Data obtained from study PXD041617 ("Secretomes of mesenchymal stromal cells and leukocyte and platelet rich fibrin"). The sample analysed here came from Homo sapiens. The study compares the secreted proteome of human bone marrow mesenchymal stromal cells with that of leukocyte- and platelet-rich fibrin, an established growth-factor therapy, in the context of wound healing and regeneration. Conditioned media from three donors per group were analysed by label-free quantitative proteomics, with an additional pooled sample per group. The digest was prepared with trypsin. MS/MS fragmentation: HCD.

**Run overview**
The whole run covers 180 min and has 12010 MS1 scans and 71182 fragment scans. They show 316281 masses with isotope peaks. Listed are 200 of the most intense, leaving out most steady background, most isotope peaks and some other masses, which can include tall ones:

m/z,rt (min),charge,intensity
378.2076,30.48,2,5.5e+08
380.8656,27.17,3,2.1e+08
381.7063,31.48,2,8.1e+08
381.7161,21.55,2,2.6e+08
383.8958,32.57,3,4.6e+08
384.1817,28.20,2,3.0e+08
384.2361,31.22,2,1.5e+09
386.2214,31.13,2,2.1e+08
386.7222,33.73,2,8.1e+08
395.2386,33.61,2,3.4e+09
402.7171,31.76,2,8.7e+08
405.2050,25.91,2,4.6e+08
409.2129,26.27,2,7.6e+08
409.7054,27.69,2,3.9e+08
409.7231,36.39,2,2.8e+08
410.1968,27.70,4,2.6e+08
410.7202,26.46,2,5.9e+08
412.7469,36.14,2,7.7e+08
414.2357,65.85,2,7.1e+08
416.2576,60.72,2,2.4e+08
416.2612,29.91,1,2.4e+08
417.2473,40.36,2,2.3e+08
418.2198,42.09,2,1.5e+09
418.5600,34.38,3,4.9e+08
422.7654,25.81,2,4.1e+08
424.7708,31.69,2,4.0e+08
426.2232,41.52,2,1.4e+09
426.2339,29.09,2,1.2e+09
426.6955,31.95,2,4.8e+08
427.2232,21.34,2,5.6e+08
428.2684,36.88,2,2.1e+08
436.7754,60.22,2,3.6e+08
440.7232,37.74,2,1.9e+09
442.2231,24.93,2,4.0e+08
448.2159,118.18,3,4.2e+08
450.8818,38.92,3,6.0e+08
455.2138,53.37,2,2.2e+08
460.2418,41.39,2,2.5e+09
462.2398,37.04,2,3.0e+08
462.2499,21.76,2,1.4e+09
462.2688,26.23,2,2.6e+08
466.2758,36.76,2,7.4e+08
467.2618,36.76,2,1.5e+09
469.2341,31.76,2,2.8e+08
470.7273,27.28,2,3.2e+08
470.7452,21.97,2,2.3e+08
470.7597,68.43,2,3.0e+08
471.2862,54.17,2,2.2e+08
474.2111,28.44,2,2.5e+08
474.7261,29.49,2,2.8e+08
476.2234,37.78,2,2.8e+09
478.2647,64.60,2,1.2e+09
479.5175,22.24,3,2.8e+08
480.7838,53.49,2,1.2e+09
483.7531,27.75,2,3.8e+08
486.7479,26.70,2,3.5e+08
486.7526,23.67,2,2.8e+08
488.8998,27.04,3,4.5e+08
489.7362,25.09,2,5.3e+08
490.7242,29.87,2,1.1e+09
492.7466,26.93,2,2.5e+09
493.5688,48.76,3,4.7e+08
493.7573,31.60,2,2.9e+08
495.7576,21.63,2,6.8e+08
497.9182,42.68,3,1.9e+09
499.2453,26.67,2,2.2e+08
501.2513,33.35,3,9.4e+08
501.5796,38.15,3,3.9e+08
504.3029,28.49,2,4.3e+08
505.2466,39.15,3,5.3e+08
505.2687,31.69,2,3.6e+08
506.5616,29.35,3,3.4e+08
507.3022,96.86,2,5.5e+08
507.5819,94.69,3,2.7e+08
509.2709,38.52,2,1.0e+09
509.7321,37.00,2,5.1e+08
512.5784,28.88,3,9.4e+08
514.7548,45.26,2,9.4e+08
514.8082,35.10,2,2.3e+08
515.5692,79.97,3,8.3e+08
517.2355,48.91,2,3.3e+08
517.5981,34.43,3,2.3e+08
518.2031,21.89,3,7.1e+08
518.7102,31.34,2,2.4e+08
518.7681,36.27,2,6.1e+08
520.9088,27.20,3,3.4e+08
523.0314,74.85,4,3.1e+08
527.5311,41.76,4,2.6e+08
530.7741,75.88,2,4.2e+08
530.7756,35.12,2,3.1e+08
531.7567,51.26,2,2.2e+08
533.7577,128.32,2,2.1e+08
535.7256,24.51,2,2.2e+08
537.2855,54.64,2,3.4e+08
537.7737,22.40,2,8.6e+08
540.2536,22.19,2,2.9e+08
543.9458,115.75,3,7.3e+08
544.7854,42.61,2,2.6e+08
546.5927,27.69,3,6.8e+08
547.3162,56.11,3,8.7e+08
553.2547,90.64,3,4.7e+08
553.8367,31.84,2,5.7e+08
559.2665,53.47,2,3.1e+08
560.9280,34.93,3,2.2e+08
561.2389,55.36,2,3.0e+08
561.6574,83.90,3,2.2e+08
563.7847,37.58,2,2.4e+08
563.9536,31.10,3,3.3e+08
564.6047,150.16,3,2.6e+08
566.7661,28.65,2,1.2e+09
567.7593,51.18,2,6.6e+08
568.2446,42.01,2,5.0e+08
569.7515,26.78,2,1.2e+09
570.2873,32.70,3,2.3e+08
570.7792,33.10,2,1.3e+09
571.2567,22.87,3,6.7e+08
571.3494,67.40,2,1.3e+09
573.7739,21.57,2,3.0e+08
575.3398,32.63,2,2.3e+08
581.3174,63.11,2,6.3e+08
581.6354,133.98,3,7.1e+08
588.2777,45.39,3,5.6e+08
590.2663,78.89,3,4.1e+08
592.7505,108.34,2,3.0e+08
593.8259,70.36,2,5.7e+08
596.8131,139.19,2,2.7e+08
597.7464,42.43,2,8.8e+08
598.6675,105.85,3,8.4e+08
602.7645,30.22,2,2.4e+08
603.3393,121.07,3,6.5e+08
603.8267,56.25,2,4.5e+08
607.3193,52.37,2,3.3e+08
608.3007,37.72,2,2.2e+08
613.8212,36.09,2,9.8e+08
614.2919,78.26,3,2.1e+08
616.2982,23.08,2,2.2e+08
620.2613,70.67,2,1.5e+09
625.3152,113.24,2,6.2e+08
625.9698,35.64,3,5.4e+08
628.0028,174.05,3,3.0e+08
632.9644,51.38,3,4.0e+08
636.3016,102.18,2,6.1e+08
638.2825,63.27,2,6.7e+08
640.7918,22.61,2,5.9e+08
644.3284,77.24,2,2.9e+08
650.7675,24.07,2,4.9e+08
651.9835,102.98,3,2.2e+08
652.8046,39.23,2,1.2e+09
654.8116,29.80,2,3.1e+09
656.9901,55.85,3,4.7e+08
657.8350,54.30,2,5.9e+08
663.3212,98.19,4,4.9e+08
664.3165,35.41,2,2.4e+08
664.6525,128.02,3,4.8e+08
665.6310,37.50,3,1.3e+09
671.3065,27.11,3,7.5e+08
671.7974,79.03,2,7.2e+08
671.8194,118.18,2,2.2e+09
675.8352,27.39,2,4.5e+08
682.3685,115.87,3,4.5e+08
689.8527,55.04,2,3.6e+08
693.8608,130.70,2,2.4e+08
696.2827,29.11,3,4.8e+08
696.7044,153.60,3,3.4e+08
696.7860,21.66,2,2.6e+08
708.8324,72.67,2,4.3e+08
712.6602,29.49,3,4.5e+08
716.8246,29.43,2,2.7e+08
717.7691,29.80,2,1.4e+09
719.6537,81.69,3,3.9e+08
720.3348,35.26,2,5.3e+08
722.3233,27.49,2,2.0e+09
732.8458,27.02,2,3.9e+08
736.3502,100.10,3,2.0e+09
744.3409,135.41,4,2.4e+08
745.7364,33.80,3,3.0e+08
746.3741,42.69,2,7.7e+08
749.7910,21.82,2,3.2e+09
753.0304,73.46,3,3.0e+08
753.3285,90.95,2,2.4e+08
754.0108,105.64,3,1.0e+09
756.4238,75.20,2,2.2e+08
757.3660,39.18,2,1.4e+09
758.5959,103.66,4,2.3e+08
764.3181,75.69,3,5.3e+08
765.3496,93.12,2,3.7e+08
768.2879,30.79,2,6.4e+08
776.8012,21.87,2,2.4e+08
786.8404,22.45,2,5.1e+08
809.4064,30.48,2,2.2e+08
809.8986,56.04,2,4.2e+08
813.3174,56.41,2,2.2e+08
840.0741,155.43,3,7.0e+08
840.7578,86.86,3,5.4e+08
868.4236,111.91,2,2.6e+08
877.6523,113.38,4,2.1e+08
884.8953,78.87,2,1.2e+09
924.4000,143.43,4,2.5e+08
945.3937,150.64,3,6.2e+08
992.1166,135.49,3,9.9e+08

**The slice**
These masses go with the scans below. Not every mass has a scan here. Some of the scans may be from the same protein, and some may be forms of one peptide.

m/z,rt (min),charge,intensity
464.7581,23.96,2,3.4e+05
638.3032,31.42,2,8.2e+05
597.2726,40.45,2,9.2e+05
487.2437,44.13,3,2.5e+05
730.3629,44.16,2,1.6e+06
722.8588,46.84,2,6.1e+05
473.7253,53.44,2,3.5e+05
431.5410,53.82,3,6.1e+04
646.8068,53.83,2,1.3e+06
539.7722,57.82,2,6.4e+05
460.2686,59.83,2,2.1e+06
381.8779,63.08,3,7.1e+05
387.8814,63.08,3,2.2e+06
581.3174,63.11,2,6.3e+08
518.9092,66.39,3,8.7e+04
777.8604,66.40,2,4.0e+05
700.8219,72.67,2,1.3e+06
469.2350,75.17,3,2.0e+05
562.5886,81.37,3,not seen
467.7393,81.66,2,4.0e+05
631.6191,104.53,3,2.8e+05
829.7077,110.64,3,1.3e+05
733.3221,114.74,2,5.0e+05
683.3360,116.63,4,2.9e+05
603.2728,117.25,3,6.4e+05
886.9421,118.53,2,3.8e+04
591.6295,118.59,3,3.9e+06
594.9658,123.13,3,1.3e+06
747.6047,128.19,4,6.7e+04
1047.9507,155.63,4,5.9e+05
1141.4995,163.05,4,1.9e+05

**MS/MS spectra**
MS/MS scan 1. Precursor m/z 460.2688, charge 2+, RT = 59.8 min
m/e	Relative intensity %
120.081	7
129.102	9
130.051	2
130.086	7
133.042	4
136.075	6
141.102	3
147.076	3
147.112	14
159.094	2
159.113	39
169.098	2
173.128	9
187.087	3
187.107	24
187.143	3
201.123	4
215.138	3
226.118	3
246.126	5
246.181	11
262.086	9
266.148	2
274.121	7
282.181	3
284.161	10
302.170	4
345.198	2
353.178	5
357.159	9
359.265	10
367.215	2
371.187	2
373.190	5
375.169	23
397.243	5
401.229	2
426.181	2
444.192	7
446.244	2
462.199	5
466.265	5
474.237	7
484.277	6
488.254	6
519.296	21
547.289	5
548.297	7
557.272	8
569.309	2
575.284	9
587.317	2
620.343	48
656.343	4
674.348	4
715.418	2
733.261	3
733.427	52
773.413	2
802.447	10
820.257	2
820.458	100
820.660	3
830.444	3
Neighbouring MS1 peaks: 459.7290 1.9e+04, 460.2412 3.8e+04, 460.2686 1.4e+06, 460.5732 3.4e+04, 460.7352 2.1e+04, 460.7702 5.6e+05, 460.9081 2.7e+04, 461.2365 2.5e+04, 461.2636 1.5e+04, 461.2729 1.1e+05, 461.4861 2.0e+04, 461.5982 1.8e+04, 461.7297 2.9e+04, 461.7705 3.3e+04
Interpreted peaks: y1-H2O (129.10), y1-NH3 (130.09), imm. C(cam) (133.04), y1 (147.11), a2 (159.11), b2-H2O (169.10), internal SL-CO (173.13), b2 (187.11), internal LT-CO (187.14), internal SL (201.12), internal LT (215.14), internal C(cam)L-CO (246.13), y2 (246.18), internal TC(cam) (262.09), internal C(cam)L (274.12), b3-H2O (282.18), internal SLT-H2O (284.16), internal SLT (302.17), internal LTC(cam)-H2O (357.16), y3 (359.27), y6++ (367.22), internal C(cam)LV (373.19), internal LTC(cam) (375.17), internal SLTC(cam) (462.20), internal TC(cam)LV (474.24), internal LTC(cam)L (488.25), y4 (519.30), y5 (620.34), b6-H2O (656.34), b6 (674.35), y6-H2O (715.42), y6 (733.43), b7 (773.41), y7-H2O (802.45), y7 (820.46)
Peptide call: VSLTC(cam)LVK 99%
From: Immunoglobulin gamma-1 heavy chain (P0DOX5) (or a close relative)

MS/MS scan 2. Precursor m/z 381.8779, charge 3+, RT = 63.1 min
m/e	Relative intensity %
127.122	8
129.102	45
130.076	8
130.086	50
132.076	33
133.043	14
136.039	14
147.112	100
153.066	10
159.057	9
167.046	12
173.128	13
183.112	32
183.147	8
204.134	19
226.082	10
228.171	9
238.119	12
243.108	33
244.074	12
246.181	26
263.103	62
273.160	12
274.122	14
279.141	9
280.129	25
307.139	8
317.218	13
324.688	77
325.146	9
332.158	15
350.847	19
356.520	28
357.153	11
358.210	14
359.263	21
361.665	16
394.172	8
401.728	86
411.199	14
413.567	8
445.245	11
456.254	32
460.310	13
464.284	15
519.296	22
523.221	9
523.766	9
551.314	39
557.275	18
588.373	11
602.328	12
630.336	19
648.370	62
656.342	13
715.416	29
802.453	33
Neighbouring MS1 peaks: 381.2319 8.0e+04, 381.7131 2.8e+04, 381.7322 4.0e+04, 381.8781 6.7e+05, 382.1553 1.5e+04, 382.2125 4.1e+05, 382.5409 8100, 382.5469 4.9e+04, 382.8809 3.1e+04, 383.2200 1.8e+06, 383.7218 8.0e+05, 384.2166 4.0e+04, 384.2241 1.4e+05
Relative to scan 1, this peptide measures about 224.09 Da heavier. The peaks in common include that scan's y1, y2, y3 and y4.
Interpreted peaks: y1-H2O (129.10), y1-NH3 (130.09), imm. C(cam) (133.04), y1 (147.11), b2-NH3 (226.08), y2-H2O (228.17), b2 (243.11), y2 (246.18), b3-NH3 (325.15), y6++ (358.21), y3 (359.26), y7++ (401.73), b4-H2O (411.20), y4 (519.30), y5 (602.33), y6 (715.42), y7 (802.45)
Peptide call: NQVSLT(-h2o)C(cam)LVK 80%; alternatively NQVS(-h2o)LTC(cam)LVK 5%
Positional isomers that this scan does not fully resolve.
From: Immunoglobulin gamma-1 heavy chain (P0DOX5) (or a close relative)

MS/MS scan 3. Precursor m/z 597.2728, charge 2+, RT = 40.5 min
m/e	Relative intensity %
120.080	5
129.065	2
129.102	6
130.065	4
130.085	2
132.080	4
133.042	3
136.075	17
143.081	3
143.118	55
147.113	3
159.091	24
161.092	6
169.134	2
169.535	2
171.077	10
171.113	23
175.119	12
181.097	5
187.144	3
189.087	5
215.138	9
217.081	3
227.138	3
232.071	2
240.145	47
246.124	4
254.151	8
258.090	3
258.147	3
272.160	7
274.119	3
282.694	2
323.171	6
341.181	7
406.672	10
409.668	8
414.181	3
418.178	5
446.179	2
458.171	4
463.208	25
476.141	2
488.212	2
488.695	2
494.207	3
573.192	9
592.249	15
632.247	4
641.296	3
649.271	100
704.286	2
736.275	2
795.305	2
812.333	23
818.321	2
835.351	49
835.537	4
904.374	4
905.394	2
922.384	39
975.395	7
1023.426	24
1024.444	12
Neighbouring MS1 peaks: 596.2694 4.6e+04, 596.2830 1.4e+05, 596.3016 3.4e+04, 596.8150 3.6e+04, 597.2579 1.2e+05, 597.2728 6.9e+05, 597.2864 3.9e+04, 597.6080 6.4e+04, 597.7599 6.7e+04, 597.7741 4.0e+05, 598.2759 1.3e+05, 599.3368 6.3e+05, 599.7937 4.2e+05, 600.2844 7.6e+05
Interpreted peaks: imm. C(cam) (133.04), a2 (143.12), imm. W (159.09), internal TS-CO (161.09), internal TS-H2O (171.08), b2 (171.11), y1 (175.12), internal IT-CO (187.14), internal TS (189.09), internal IT (215.14), internal SW-CO (246.12), b3-H2O (254.15), b3 (272.16), internal SW (274.12), b4-H2O (341.18), y7-NH3++ (409.67), y7++ (418.18), y4-NH3 (446.18), y4 (463.21), y5 (592.25), y6-NH3 (632.25), y6 (649.27), y7-NH3 (818.32), y7 (835.35), y8-H2O (904.37), y8 (922.38), y9 (1023.43)
Peptide call: GITSWGEGC(cam)AR 99%
From: Plasma kallikrein (KLKB1, P03952)

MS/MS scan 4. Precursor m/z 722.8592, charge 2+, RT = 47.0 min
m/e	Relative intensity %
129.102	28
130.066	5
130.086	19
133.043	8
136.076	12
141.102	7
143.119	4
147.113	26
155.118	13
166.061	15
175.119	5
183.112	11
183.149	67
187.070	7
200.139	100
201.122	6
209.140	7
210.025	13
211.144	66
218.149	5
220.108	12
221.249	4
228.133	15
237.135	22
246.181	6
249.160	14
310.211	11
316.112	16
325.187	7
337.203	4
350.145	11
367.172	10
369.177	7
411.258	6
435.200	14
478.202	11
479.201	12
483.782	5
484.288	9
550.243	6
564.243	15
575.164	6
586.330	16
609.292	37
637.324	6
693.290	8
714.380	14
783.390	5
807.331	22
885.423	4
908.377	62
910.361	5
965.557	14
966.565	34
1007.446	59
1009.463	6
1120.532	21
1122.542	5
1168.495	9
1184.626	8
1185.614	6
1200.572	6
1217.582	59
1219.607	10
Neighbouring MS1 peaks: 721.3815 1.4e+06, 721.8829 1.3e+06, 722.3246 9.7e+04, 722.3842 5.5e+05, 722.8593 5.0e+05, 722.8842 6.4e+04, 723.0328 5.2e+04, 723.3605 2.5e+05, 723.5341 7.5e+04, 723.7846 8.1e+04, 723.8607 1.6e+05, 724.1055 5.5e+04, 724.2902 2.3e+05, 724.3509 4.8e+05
Interpreted peaks: y1-H2O (129.10), y1-NH3 (130.09), imm. C(cam) (133.04), y1 (147.11), internal VT-H2O (183.11), internal IP-CO (183.15), a2 (200.14), internal VT (201.12), internal IP (211.14), b2 (228.13), internal PLV (310.21), b3 (325.19), internal PLVT (411.26), y3 (435.20), y4 (564.24), y10++ (609.29), y5 (693.29), y6 (807.33), y7 (908.38), y8 (1007.45), y9 (1120.53), y10 (1217.58)
Peptide call: NIPLVTNEEC(cam)QK 99%
From: Plasma kallikrein (KLKB1, P03952)

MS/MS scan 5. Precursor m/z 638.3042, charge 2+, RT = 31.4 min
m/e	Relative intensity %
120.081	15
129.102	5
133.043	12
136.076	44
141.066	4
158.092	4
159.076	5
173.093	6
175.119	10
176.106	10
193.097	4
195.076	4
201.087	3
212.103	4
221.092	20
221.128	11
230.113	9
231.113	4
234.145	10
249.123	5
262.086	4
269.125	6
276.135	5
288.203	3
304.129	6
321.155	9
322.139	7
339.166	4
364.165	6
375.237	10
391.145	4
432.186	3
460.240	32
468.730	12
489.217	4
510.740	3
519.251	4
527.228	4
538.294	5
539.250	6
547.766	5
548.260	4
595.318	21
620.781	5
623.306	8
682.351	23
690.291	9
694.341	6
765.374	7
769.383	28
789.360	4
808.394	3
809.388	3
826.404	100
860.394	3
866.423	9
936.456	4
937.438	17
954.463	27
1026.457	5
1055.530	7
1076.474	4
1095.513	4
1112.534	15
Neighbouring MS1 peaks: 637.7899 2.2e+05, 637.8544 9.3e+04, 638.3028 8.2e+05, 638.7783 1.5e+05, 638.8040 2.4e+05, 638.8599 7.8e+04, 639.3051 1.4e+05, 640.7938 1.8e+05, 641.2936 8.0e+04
Interpreted peaks: imm. Y (136.08), internal GT-H2O (141.07), y1-NH3 (158.09), internal GT (159.08), y1 (175.12), a2 (193.10), internal TQ-H2O (212.10), b2 (221.09), internal TQ (230.11), y2 (288.20), b3-H2O (304.13), b3 (322.14), y3 (375.24), b4-H2O (432.19), y9-H2O++ (468.73), y10-H2O++ (519.25), y4 (538.29), y11-H2O++ (547.77), y11-NH3++ (548.26), y5 (595.32), y6 (682.35), y7 (769.38), y8-H2O (808.39), y8 (826.40), y9-H2O (936.46), y9-NH3 (937.44), y9 (954.46), y11-NH3 (1095.51), y11 (1112.53)
Peptide call: YGTQGSSGYSLR 99%
From: Plasma kallikrein (KLKB1, P03952)

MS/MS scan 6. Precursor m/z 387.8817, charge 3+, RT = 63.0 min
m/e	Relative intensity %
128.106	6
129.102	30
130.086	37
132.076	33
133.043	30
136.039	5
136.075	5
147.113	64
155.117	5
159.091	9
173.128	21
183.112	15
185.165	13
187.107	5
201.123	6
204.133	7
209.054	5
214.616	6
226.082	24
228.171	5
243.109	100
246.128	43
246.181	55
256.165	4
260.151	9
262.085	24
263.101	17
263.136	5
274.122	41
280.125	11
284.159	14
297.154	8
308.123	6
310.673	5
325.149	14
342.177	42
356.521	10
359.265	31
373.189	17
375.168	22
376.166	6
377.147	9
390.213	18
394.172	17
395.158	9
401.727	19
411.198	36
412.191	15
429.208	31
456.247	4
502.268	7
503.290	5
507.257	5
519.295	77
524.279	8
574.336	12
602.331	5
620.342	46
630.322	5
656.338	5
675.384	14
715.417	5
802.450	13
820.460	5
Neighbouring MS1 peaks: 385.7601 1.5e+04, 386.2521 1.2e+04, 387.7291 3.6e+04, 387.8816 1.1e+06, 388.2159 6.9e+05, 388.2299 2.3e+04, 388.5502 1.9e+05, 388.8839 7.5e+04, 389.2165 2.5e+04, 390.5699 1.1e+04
Against scan 1, this peptide measures about 242.10 Da heavier. The peaks in common include scan 1's y1, y2, y3, y4, y5 and y7. Shifted by that mass: that scan's b2 to 429.21 (b4 here).
Interpreted peaks: y1-H2O (129.10), y1-NH3 (130.09), imm. C(cam) (133.04), y1 (147.11), internal SL-CO (173.13), internal SL-H2O (183.11), internal VS (187.11), internal SL (201.12), b2-NH3 (226.08), y2-H2O (228.17), b2 (243.11), internal C(cam)L-CO (246.13), y2 (246.18), y4++ (260.15), internal TC(cam) (262.09), internal C(cam)L (274.12), y5++ (310.67), b3-NH3 (325.15), b3 (342.18), y3 (359.27), internal C(cam)LV (373.19), internal LTC(cam) (375.17), y7-H2O++ (401.73), b4-H2O (411.20), b4 (429.21), y4-NH3 (502.27), y4 (519.30), b5-H2O (524.28), y5-H2O (602.33), y5 (620.34), y6-H2O (715.42), y7-H2O (802.45), y7 (820.46)
Peptide call: NQVSLTC(cam)LVK 99%
From: Immunoglobulin gamma-1 heavy chain (P0DOX5) (or a close relative)

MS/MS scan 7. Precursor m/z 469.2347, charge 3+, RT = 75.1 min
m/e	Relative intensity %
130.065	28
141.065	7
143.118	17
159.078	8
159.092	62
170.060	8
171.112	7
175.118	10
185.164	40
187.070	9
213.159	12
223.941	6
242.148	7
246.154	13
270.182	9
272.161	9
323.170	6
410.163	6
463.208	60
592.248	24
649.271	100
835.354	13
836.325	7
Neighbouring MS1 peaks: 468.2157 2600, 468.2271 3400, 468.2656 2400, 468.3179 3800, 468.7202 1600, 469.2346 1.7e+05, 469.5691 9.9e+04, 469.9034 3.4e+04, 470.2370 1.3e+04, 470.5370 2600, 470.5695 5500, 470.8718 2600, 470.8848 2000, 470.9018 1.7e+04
Relative to scan 3, this peptide measures about 212.15 Da heavier. Recurring here: that scan's y1, y4, y5, y6 and y7.
Interpreted peaks: internal GI-CO (143.12), internal GE-CO (159.08), imm. W (159.09), internal GI (171.11), y1 (175.12), a2 (185.16), internal GE (187.07), b2 (213.16), y2 (246.15), b3 (270.18), internal GIT (272.16), y4 (463.21), y5 (592.25), y6 (649.27), y7 (835.35)
Peptide call: LVGITSWGEGC(cam)AR 99%
From: Plasma kallikrein (KLKB1, P03952)

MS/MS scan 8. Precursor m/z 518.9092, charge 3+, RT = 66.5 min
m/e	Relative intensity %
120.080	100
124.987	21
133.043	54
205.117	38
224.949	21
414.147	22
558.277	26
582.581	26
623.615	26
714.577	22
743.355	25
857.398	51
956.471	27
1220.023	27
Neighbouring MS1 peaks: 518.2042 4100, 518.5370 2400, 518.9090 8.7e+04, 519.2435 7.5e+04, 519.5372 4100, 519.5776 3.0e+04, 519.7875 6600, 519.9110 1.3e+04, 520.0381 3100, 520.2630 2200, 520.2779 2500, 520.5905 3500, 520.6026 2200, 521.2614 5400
Interpreted peaks: imm. F (120.08), imm. C(cam) (133.04), y2 (205.12), b4 (558.28), b6 (743.36), b7 (857.40), b8 (956.47)
Peptide call: SRWQQGNVFSC(cam)SV 90%
From: Immunoglobulin gamma-1 heavy chain (P0DOX5) (or a close relative)

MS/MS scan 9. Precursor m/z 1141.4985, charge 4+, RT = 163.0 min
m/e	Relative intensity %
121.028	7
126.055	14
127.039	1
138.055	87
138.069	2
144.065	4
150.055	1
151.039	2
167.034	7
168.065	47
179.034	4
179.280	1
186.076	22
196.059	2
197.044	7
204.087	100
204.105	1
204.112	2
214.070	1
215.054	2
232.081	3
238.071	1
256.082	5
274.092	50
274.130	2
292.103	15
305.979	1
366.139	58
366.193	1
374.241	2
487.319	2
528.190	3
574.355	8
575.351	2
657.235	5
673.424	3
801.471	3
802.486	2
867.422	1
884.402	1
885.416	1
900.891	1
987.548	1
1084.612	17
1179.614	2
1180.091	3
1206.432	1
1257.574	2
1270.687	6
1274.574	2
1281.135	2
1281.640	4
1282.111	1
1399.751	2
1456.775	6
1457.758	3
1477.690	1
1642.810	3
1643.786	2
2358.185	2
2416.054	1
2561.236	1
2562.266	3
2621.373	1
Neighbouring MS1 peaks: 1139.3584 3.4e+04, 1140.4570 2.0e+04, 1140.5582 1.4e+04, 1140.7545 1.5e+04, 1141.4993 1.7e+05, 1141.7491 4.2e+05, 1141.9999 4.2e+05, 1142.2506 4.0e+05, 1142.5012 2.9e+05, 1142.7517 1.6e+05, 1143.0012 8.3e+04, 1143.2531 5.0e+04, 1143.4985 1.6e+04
Interpreted peaks: HexNAc fragment (138.06), HexNAc fragment (144.07), HexNAc-2H2O (168.07), HexNAc-H2O (186.08), HexNAc (204.09), NeuAc-H2O (274.09), NeuAc (292.10), HexHexNAc (366.14), y3 (374.24), y4 (487.32), Hex2HexNAc (528.19), y5 (574.36), HexHexNAcNeuAc (657.24), y6 (673.42), y7 (801.47), b9-NH3 (885.42), y8 (987.55), y9 (1084.61), Y0++ (1179.61), b12-NH3 (1257.57), y10 (1270.69), b12 (1274.57), Y1++ (1281.14), Y1++ isotope (1281.64), y11 (1399.75), y12 (1456.78), y13 (1642.81), Y0 (2358.19), Y1 (2561.24)
Peptide call: IVGGTN(HexNAc4Hex5NeuAc2)SSWGEWPWQVSLQVK 90%
From: Plasma kallikrein (KLKB1, P03952)

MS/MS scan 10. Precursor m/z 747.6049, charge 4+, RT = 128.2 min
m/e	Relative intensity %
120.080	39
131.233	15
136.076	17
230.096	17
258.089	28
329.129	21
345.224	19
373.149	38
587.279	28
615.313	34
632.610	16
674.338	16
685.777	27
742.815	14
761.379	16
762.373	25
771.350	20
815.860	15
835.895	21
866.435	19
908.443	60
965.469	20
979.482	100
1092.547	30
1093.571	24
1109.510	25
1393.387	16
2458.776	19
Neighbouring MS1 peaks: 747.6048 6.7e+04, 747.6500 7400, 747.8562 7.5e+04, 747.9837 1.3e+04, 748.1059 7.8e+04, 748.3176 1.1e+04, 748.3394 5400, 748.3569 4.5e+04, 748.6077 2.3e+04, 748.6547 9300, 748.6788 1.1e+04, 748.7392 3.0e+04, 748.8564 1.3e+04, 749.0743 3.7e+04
Interpreted peaks: imm. F (120.08), a2 (230.10), b2 (258.09), b3 (329.13), y3 (345.22), y11++ (615.31), b16+++ (632.61), y6 (674.34), b12++ (685.78), y7 (761.38), b7 (771.35), b14++ (815.86), y15++ (866.44), y8 (908.44), y9 (979.48), y10 (1092.55)
Peptide call: PC(cam)ALSEIGC(cam)HMNIFQHLAFSDVDVAR 90%
From: Plasma kallikrein (KLKB1, P03952)

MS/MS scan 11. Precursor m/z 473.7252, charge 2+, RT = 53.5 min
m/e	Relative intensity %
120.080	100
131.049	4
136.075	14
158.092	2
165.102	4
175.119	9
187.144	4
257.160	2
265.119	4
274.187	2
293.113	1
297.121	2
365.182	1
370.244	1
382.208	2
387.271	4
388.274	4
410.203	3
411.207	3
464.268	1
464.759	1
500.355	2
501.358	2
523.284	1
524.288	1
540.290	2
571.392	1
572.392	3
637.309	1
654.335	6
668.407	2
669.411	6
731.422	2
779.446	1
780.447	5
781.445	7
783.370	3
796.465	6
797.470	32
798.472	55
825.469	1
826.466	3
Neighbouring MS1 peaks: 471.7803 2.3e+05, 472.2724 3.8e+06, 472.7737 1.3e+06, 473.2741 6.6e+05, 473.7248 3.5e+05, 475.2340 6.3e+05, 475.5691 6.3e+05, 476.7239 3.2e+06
Interpreted peaks: imm. F (120.08), imm. Y (136.08), y1-NH3 (158.09), y1 (175.12), a2 (265.12), b2 (293.11), y4 (540.29), y5-NH3 (637.31), y5 (654.34), y6 (783.37)
Peptide call: YENAFFR 70%; alternatively anything else 30%
From: Plasma kallikrein (KLKB1, P03952), if the peptide is right

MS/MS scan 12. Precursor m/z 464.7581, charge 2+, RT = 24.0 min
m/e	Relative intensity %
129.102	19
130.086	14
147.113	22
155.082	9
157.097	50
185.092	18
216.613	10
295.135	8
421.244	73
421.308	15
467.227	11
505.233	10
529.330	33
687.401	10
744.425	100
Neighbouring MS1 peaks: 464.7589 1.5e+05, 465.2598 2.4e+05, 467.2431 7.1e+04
Interpreted peaks: y1-H2O (129.10), y1-NH3 (130.09), y1 (147.11), internal PG (155.08), a2 (157.10), b2 (185.09), y9++ (421.24), y5 (529.33), y7 (687.40), y8 (744.43)
Peptide call: SPGGTPTAIK 99%
From: Plasma kallikrein (KLKB1, P03952)

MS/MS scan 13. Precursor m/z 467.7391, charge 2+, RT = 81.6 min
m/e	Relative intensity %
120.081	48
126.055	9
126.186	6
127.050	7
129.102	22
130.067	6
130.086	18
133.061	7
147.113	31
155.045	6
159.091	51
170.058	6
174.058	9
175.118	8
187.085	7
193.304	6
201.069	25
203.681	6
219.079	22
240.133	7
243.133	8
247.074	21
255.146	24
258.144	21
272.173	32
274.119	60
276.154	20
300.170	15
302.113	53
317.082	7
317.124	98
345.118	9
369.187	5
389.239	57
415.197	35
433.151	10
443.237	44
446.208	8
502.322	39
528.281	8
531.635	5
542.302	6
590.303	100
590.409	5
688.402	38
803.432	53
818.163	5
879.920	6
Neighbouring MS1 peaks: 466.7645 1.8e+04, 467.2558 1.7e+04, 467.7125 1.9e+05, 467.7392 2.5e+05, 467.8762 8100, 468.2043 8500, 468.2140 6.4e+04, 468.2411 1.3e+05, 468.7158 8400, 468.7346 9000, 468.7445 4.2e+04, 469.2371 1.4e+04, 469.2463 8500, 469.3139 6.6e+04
Interpreted peaks: y1-H2O (129.10), y1-NH3 (130.09), y1 (147.11), imm. W (159.09), a2 (219.08), b2 (247.07), y2-H2O (258.14), y2 (276.15), y3 (389.24), internal DWI (415.20), b3 (433.15), y4 (502.32), internal DWIL (528.28), y5 (688.40), y6 (803.43)
Peptide call: MDWILEK 99%
From: Plasma kallikrein (KLKB1, P03952)

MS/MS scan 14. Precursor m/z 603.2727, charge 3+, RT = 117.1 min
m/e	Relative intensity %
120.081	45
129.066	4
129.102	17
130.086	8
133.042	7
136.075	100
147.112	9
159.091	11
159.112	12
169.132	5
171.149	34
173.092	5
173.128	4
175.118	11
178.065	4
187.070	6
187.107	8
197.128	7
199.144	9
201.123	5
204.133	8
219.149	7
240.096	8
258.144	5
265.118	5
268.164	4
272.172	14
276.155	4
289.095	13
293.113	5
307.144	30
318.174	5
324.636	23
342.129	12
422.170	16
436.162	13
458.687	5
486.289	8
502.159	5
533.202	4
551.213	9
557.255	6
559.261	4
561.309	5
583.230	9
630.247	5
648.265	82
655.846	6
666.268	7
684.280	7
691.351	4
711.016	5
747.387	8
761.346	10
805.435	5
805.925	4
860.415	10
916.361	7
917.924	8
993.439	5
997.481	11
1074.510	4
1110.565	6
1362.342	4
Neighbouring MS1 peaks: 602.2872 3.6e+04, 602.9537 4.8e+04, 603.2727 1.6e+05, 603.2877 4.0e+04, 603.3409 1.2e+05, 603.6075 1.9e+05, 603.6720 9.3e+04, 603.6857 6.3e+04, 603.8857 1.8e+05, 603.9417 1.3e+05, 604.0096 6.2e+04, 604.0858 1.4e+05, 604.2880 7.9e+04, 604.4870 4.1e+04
Interpreted peaks: imm. F (120.08), y1-H2O (129.10), y1-NH3 (130.09), a1 (133.04), imm. Y (136.08), y1 (147.11), internal SL-CO (173.13), internal SL (201.12), internal TY (265.12), b2 (289.10), y2 (307.14), y5++ (324.64), internal PED (342.13), y3 (422.17), b3 (436.16), internal PEDC(cam) (502.16), y4-H2O (533.20), y4 (551.21), b4 (583.23), y5-H2O (630.25), y5 (648.27), b5-H2O (666.27), b5 (684.28), y6 (761.35), b7-H2O (916.36)
Peptide call: C(cam)QFFTYSLLPEDC(cam)K 99%
From: Plasma kallikrein (KLKB1, P03952)

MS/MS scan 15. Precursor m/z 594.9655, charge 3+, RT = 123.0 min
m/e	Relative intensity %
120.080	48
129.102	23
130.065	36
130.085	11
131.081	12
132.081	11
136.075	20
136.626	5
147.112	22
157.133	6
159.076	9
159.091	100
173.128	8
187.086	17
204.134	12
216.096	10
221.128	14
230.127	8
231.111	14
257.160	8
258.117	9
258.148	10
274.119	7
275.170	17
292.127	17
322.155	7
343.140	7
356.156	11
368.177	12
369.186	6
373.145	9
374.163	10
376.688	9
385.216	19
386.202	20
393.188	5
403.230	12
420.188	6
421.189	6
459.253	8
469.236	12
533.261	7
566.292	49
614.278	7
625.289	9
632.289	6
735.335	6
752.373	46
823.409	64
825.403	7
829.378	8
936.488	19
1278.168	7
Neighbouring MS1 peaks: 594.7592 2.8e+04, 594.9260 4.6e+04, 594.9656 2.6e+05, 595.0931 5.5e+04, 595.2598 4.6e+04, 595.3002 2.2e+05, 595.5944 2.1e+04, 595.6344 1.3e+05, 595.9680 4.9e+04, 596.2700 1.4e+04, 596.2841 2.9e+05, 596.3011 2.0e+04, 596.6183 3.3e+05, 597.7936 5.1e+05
Interpreted peaks: y1-H2O (129.10), y1-NH3 (130.09), a2 (131.08), imm. Y (136.08), y1 (147.11), b2 (159.08), imm. W (159.09), internal SQ (216.10), y2-H2O (257.16), y2-NH3 (258.15), internal SW (274.12), y2 (275.17), internal YQ (292.13), b4-H2O (356.16), y5-NH3++ (368.18), b4 (374.16), y5++ (376.69), y3-H2O (385.22), y3-NH3 (386.20), y3 (403.23), internal YQQ (420.19), b5-H2O (469.24), y4 (566.29), y5-NH3 (735.34), y5 (752.37), y6 (823.41), b8-H2O (829.38), y7 (936.49)
Peptide call: ASQSISSWLAWYQQK 99%
From: Immunoglobulin kappa variable 1-5 (IGKV1-5, P01602)

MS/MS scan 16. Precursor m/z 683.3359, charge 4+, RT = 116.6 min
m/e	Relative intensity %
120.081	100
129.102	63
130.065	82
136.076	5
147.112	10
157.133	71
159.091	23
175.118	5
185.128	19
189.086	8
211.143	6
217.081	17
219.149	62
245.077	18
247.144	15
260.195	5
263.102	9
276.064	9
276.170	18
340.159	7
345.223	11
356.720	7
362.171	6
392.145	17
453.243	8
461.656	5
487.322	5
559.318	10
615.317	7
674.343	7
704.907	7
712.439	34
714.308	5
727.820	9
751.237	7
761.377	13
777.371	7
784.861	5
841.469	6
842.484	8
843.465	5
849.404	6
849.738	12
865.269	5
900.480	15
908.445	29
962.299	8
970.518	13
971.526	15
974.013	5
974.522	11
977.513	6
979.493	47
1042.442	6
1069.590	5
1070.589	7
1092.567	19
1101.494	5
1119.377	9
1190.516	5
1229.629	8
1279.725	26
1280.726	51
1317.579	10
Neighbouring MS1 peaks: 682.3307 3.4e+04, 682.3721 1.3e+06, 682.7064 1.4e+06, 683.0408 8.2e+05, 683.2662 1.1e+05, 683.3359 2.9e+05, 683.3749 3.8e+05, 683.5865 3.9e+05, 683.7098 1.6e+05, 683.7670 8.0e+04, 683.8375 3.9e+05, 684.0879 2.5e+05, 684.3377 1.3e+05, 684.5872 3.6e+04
Against scan 10, the neutral mass is about 257.08 Da lighter. The peaks in common include scan 10's y3, y6, y7, y8, y10 and y11++.
Interpreted peaks: imm. F (120.08), a2 (157.13), y1 (175.12), b2 (185.13), y3 (345.22), y5 (559.32), y11++ (615.32), y6 (674.34), y7 (761.38), y20+++ (777.37), y22+++ (849.40), y22+++ isotope (849.74), y8 (908.45), y10 (1092.57), y11 (1229.63)
Peptide call: ALSEIGC(cam)HMNIFQHLAFSDVDVAR 90%
From: Plasma kallikrein (KLKB1, P03952)

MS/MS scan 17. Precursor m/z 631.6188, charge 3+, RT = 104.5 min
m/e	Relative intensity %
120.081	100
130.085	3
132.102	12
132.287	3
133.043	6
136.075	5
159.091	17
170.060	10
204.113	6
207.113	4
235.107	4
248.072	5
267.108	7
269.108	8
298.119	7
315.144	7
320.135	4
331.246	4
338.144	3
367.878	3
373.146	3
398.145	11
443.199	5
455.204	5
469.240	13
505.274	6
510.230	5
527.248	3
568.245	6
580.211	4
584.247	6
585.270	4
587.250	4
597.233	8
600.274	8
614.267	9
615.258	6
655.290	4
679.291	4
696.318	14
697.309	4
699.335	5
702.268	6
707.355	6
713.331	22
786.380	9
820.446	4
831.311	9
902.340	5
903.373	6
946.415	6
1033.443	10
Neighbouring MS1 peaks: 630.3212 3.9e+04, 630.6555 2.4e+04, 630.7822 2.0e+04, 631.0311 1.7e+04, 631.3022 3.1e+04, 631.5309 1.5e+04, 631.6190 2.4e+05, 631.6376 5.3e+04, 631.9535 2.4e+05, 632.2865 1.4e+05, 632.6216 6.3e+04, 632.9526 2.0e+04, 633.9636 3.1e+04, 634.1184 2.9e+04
Interpreted peaks: imm. F (120.08), y1 (132.10), imm. C(cam) (133.04), imm. W (159.09), internal FS-CO (207.11), internal FS (235.11), internal HE (267.11), internal MH (269.11), b2-NH3 (298.12), b2 (315.14), internal HEA-H2O (320.14), internal HEA (338.14), internal MHE (398.15), b3 (443.20), internal SVMH (455.20), y4 (469.24), b5-NH3 (597.23), y5 (600.27), b5 (614.27), b6-NH3 (696.32), y12++ (697.31), b6 (713.33), y7 (786.38), y8 (946.42), y9 (1033.44)
Peptide call: WQQGNVFSC(cam)SVMHEAL 99%
From: Immunoglobulin gamma-1 heavy chain (P0DOX5) (or a close relative)

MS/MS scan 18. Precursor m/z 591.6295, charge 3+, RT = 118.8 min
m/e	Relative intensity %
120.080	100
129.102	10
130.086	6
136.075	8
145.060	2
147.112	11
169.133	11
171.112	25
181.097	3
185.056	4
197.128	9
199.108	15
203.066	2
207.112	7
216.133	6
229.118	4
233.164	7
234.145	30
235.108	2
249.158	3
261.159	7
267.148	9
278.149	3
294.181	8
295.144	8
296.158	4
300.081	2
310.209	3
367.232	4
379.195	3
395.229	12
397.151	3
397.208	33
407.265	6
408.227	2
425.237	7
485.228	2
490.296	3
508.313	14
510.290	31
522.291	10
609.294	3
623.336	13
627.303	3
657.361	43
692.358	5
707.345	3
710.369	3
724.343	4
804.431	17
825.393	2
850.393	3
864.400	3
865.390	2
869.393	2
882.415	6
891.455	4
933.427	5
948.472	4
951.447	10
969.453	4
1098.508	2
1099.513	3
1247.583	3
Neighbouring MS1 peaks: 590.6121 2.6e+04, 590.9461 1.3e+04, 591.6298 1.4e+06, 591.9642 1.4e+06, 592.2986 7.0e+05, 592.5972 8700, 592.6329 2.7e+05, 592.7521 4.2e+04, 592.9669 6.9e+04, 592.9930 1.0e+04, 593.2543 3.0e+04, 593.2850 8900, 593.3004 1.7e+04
Interpreted peaks: imm. F (120.08), y1-H2O (129.10), y1-NH3 (130.09), imm. Y (136.08), internal GS (145.06), y1 (147.11), internal PV-CO (169.13), a2 (171.11), b2-H2O (181.10), internal DS-H2O (185.06), internal PV (197.13), b2 (199.11), internal DS (203.07), internal SF-CO (207.11), y2-H2O (216.13), internal LD (229.12), internal FL-CO (233.16), y2 (234.15), internal SF (235.11), internal FL (261.16), internal FF-CO (267.15), b3-H2O (278.15), internal PPV (294.18), internal FF (295.14), b3 (296.16), internal PVL (310.21), a4 (367.23), y3-H2O (379.20), b4 (395.23), y3 (397.21), internal PPVL (407.27), internal FFL (408.23), internal PVLD (425.24), b5-H2O (490.30), b5 (508.31), y4 (510.29), internal PPVLD (522.29), b6 (623.34), y5 (657.36), b7-H2O (692.36), b7 (710.37), y6 (804.43), b8 (825.39), b9-H2O (864.40), b9 (882.42), y7 (891.46), y8 (948.47), b10-H2O (951.45), b10 (969.45), b11-H2O (1098.51), b11-H2O isotope (1099.51)
Peptide call: TPPVLDSDGSFFLYSK 98%
From: Immunoglobulin gamma-1 heavy chain (P0DOX5) (or a close relative)

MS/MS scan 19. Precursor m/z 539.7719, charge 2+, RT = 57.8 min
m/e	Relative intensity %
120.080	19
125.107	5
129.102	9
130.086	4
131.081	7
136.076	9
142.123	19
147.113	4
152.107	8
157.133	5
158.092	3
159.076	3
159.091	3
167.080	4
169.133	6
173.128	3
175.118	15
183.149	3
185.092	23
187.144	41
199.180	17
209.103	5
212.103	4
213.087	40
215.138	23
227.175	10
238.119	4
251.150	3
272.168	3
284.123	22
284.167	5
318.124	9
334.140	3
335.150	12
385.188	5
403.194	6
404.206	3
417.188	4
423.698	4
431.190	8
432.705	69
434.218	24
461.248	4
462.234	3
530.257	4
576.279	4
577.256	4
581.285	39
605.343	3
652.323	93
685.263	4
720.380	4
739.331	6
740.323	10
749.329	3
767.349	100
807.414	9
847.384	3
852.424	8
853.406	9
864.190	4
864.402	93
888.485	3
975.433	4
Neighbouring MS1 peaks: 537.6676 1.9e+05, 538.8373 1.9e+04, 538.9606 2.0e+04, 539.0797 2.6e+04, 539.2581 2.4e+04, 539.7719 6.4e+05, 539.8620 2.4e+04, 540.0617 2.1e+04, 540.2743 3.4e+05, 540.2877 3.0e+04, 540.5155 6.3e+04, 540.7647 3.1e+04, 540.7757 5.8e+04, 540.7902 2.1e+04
Interpreted peaks: imm. F (120.08), y1-NH3 (158.09), y1 (175.12), internal PD-CO (185.09), a2 (187.14), internal PD (213.09), b2 (215.14), internal PDA (284.12), y2-NH3 (318.12), internal DAF (334.14), y2 (335.15), y3-NH3 (417.19), y7-H2O++ (423.70), internal PDAF (431.19), y7++ (432.71), y3 (434.22), internal PDAFV (530.26), y4 (581.29), y5 (652.32), y6 (767.35), y7 (864.40)
Peptide call: LTPDAFVC(cam)R 99%
From: Plasma kallikrein (KLKB1, P03952)

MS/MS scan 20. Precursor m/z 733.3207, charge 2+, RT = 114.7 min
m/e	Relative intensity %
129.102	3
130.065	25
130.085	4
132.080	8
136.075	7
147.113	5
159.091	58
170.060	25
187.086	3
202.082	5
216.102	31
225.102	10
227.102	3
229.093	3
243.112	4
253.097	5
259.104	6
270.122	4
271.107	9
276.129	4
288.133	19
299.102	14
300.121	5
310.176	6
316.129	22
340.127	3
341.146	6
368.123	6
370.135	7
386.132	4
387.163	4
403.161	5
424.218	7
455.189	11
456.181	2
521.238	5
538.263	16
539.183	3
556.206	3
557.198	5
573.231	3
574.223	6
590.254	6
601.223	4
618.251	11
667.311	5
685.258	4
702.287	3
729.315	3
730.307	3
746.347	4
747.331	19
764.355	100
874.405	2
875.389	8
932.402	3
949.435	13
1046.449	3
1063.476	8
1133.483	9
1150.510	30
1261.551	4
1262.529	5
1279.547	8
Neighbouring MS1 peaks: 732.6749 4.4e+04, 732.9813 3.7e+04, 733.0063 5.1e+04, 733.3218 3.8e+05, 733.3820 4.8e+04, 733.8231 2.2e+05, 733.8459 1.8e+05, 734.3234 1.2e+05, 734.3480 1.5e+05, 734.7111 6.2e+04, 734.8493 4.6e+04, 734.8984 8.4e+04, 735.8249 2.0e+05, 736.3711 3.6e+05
Interpreted peaks: y1-H2O (129.10), y1-NH3 (130.09), imm. Y (136.08), y1 (147.11), imm. W (159.09), internal SN (202.08), internal PE (227.10), internal NN (229.09), internal SNG (259.10), a2 (288.13), y2 (310.18), b2 (316.13), internal PEN (341.15), internal SNGQ (387.16), b3 (403.16), y3 (424.22), internal PENN (455.19), y4-NH3 (521.24), y4 (538.26), b5-NH3 (557.20), b5 (574.22), internal PENNY (618.25), b6-NH3 (685.26), b6 (702.29), y6-H2O (746.35), y6-NH3 (747.33), y6 (764.36), y7-H2O (874.41), y7-NH3 (875.39), y8-NH3 (932.40), y8 (949.44), y9-NH3 (1046.45), y9 (1063.48), y10-NH3 (1133.48), y10 (1150.51), y11-H2O (1261.55), y11-NH3 (1262.53), y11 (1279.55)
Peptide call: WESNGQPENNYK 99%
From: Immunoglobulin gamma-1 heavy chain (P0DOX5) (or a close relative)

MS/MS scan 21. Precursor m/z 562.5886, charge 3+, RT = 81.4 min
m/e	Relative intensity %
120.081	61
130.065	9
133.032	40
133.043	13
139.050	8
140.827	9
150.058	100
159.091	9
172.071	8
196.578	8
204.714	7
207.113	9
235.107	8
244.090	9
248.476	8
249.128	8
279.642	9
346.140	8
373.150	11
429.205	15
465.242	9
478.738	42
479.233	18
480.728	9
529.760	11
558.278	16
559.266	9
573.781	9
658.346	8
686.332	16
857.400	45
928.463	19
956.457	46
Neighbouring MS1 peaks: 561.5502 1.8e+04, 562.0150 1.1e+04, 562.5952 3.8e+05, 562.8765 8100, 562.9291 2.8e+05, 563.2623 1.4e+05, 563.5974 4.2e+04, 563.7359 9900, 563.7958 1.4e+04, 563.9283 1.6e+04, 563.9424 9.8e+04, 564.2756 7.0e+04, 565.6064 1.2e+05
Against scan 8, this peptide measures about 131.04 Da heavier. Recurring here: that scan's b4, b7 and b8.
Interpreted peaks: imm. F (120.08), imm. C(cam) (133.04), y1 (150.06), imm. W (159.09), internal GN (172.07), internal FS-CO (207.11), internal FS (235.11), y2 (249.13), b4++ (279.64), b7++ (429.21), b8++ (478.74), b4 (558.28), b5 (686.33), b7 (857.40), b8 (956.46)
Peptide call: SRWQQGNVFSC(cam)SVM 90%
From: Immunoglobulin gamma-1 heavy chain (P0DOX5) (or a close relative)

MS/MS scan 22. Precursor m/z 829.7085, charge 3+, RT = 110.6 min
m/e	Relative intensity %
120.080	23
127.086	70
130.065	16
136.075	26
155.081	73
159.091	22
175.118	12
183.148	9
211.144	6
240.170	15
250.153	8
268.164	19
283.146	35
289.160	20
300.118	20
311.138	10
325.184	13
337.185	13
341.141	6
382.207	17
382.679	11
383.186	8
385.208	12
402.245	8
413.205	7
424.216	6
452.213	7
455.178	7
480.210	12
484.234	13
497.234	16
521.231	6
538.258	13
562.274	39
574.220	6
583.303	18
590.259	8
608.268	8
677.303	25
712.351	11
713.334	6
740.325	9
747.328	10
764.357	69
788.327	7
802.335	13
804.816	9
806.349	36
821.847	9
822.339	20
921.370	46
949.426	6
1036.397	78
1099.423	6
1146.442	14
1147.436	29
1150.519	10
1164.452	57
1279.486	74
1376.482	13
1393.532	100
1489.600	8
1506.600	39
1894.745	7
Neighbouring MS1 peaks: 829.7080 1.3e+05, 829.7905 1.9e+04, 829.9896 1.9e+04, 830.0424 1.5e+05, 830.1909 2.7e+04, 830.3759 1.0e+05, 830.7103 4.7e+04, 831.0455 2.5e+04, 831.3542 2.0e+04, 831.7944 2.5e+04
Relative to scan 20, this peptide measures about 1021.48 Da heavier. Shared peaks include that scan's y3, y4, y6, y8 and y10.
Interpreted peaks: imm. F (120.08), imm. Y (136.08), imm. W (159.09), a2 (283.15), b2 (311.14), y6++ (382.68), y3 (424.22), y4-NH3 (521.23), y4 (538.26), y6-NH3 (747.33), y6 (764.36), y8 (949.43), y10 (1150.52)
Peptide call: FYPSDIAVEWESNGQPENNYK 90%
From: Immunoglobulin gamma-1 heavy chain (P0DOX5) (or a close relative)

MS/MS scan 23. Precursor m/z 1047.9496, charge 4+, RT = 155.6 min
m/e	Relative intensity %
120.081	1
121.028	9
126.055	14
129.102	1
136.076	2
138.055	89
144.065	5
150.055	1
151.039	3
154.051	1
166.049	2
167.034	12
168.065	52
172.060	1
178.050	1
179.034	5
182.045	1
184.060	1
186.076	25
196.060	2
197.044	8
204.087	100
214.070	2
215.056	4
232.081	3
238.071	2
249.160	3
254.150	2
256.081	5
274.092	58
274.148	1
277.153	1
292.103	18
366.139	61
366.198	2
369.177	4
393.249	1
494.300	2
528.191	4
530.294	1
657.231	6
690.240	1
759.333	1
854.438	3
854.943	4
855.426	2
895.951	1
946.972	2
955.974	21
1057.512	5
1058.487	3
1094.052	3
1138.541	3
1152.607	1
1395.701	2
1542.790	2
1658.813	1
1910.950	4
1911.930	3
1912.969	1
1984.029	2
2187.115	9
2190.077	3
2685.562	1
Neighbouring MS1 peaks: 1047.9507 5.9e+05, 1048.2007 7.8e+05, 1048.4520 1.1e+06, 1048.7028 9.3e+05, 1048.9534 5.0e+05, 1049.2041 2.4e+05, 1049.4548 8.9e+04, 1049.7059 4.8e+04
Interpreted peaks: imm. F (120.08), y1-H2O (129.10), imm. Y (136.08), HexNAc fragment (138.06), HexNAc fragment (144.07), HexNAc-2H2O (168.07), HexNAc-H2O (186.08), HexNAc (204.09), a2 (249.16), internal PGV (254.15), NeuAc-H2O (274.09), b2 (277.15), NeuAc (292.10), HexHexNAc (366.14), internal PGVD (369.18), y3 (393.25), y4 (494.30), Hex2HexNAc (528.19), b5 (530.29), HexHexNAcNeuAc (657.23), y16++ (854.44), y16++ isotope (854.94), Y1++ (1094.05), Y0 (1984.03), Y1 (2187.12)
Peptide call: IYPGVDFGGEELN(HexNAc4Hex5NeuAc2)VTFVK 90%
From: Plasma kallikrein (KLKB1, P03952)

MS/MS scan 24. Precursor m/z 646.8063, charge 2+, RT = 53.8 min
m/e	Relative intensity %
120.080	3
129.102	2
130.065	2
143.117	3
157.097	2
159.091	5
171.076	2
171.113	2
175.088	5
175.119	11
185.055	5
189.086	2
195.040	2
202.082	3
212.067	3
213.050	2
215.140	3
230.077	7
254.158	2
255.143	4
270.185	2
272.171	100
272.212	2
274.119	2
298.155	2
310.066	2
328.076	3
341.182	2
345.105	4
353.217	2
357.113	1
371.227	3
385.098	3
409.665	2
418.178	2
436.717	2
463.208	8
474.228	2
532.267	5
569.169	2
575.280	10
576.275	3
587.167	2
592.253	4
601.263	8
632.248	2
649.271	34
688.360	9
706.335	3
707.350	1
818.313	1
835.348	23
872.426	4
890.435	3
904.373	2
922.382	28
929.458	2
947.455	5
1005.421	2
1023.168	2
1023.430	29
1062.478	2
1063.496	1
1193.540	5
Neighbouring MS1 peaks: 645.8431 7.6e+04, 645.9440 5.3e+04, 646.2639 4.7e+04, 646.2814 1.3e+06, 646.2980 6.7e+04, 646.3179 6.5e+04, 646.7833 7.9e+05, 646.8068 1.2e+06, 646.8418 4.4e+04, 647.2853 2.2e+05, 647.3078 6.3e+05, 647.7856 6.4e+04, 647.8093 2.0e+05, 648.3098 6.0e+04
Compared with scan 3, this peptide measures about 99.07 Da heavier. Recurring here: scan 3's y1, y4, y5, y6, y7, y7++, y8 and y9. Moved by the same mass: scan 3's b2 to 270.19 (b3 here), b3 to 371.23 (b4 here).
Interpreted peaks: a2 (129.10), internal GI-CO (143.12), b2 (157.10), imm. W (159.09), internal TS-H2O (171.08), internal GI (171.11), y1 (175.12), internal TS (189.09), internal IT (215.14), b3 (270.19), internal SW (274.12), b4-H2O (353.22), b4 (371.23), y7-NH3++ (409.67), y7++ (418.18), y4 (463.21), y5 (592.25), y6-NH3 (632.25), y6 (649.27), y7 (835.35), y8-H2O (904.37), y8 (922.38), y9-H2O (1005.42), y9 (1023.43), y11 (1193.54)
Peptide call: VGITSWGEGC(cam)AR 99%
From: Plasma kallikrein (KLKB1, P03952)

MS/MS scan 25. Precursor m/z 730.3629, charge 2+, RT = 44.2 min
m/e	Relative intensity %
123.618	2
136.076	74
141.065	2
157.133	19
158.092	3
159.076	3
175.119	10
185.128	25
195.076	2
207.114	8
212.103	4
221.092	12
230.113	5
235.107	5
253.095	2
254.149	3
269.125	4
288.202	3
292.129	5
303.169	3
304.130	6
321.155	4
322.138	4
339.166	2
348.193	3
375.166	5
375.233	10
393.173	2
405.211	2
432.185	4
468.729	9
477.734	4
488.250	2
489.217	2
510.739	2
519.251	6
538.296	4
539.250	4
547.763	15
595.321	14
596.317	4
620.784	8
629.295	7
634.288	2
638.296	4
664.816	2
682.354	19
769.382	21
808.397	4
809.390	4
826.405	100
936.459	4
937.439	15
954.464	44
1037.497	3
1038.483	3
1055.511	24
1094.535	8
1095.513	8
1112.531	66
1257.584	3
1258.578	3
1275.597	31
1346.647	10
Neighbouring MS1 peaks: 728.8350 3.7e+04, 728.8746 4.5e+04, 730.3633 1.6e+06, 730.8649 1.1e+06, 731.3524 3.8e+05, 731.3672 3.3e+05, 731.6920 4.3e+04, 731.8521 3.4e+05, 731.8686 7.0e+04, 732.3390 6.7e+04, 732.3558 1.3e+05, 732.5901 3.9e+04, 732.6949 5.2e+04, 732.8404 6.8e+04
Relative to scan 5, the neutral mass is about 184.12 Da heavier. The peaks in common include scan 5's y3, y4, y5, y6, y7, y8, y9 and y11. Moved by the same mass: scan 5's b2 to 405.21 (b4 here).
Interpreted peaks: imm. Y (136.08), internal GT-H2O (141.07), a2 (157.13), y1-NH3 (158.09), internal GT (159.08), y1 (175.12), b2 (185.13), internal AY-CO (207.11), internal TQ-H2O (212.10), internal YG (221.09), internal TQ (230.11), internal AY (235.11), y2 (288.20), internal AYG (292.13), internal YGT-H2O (304.13), internal YGT (322.14), b3 (348.19), y3 (375.23), b4 (405.21), y9-H2O++ (468.73), y9++ (477.73), b5-H2O (488.25), y10-H2O++ (519.25), y4 (538.30), y11-H2O++ (547.76), y5 (595.32), y12-H2O++ (629.30), y12++ (638.30), y13-H2O++ (664.82), y6 (682.35), y7 (769.38), y8-H2O (808.40), y8-NH3 (809.39), y8 (826.41), y9-H2O (936.46), y9-NH3 (937.44), y9 (954.46), y10-H2O (1037.50), y10-NH3 (1038.48), y10 (1055.51), y11-H2O (1094.54), y11-NH3 (1095.51), y11 (1112.53), y12-H2O (1257.58), y12-NH3 (1258.58), y12 (1275.60), y13 (1346.65)
Peptide call: IAYGTQGSSGYSLR 99%
From: Plasma kallikrein (KLKB1, P03952)

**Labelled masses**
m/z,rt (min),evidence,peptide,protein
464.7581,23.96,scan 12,SPGGTPTAIK,KLKB1
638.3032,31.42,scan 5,YGTQGSSGYSLR,KLKB1
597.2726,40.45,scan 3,GITSWGEGC(cam)AR,KLKB1
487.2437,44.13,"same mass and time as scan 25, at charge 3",IAYGTQGSSGYSLR,KLKB1
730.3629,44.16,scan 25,IAYGTQGSSGYSLR,KLKB1
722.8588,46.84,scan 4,NIPLVTNEEC(cam)QK,KLKB1
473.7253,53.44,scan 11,YENAFFR (uncertain),"KLKB1, if the peptide is right"
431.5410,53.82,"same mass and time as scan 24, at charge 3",VGITSWGEGC(cam)AR,KLKB1
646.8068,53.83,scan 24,VGITSWGEGC(cam)AR,KLKB1
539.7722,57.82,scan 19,LTPDAFVC(cam)R,KLKB1
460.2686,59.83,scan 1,VSLTC(cam)LVK,Immunoglobulin gamma-1 heavy chain (P0DOX5) (or a close relative)
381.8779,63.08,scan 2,NQVSLT(-h2o)C(cam)LVK (site uncertain),Immunoglobulin gamma-1 heavy chain (P0DOX5) (or a close relative)
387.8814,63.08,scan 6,NQVSLTC(cam)LVK,Immunoglobulin gamma-1 heavy chain (P0DOX5) (or a close relative)
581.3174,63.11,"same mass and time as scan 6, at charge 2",NQVSLTC(cam)LVK,Immunoglobulin gamma-1 heavy chain (P0DOX5) (or a close relative)
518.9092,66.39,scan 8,SRWQQGNVFSC(cam)SV,Immunoglobulin gamma-1 heavy chain (P0DOX5) (or a close relative)
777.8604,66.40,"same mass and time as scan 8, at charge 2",SRWQQGNVFSC(cam)SV,Immunoglobulin gamma-1 heavy chain (P0DOX5) (or a close relative)
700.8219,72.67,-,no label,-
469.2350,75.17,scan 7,LVGITSWGEGC(cam)AR,KLKB1
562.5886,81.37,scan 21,SRWQQGNVFSC(cam)SVM,Immunoglobulin gamma-1 heavy chain (P0DOX5) (or a close relative)
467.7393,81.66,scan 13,MDWILEK,KLKB1
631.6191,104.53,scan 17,WQQGNVFSC(cam)SVMHEAL,Immunoglobulin gamma-1 heavy chain (P0DOX5) (or a close relative)
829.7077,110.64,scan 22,FYPSDIAVEWESNGQPENNYK,Immunoglobulin gamma-1 heavy chain (P0DOX5) (or a close relative)
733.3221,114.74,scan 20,WESNGQPENNYK,Immunoglobulin gamma-1 heavy chain (P0DOX5) (or a close relative)
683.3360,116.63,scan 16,ALSEIGC(cam)HMNIFQHLAFSDVDVAR,KLKB1
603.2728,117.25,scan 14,C(cam)QFFTYSLLPEDC(cam)K,KLKB1
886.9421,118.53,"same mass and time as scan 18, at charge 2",TPPVLDSDGSFFLYSK,Immunoglobulin gamma-1 heavy chain (P0DOX5) (or a close relative)
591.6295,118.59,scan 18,TPPVLDSDGSFFLYSK,Immunoglobulin gamma-1 heavy chain (P0DOX5) (or a close relative)
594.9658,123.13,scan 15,ASQSISSWLAWYQQK,IGKV1-5
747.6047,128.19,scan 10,PC(cam)ALSEIGC(cam)HMNIFQHLAFSDVDVAR,KLKB1
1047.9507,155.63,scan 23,IYPGVDFGGEELN(HexNAc4Hex5NeuAc2)VTFVK,KLKB1
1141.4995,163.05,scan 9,IVGGTN(HexNAc4Hex5NeuAc2)SSWGEWPWQVSLQVK,KLKB1

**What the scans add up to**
- Scans 1, 2, 6, 8, 17, 18, 20, 21 and 22: 8 peptides of Immunoglobulin gamma-1 heavy chain (P0DOX5). These scans cover residues 363-372, 374-394, 396-411 and 417-434 of its 449 residues. Each could also come from a close relative.
- Scans 3, 4, 5, 7, 9, 10, 12, 13, 14, 16, 19, 23, 24 and 25: 14 peptides of Plasma kallikrein (KLKB1, P03952). These scans cover residues 171-180, 193-218, 220-228, 296-313, 328-341, 360-373, 391-411, 539-550, 592-604 and 618-624 of its 638 residues. Scan 11 may belong here too.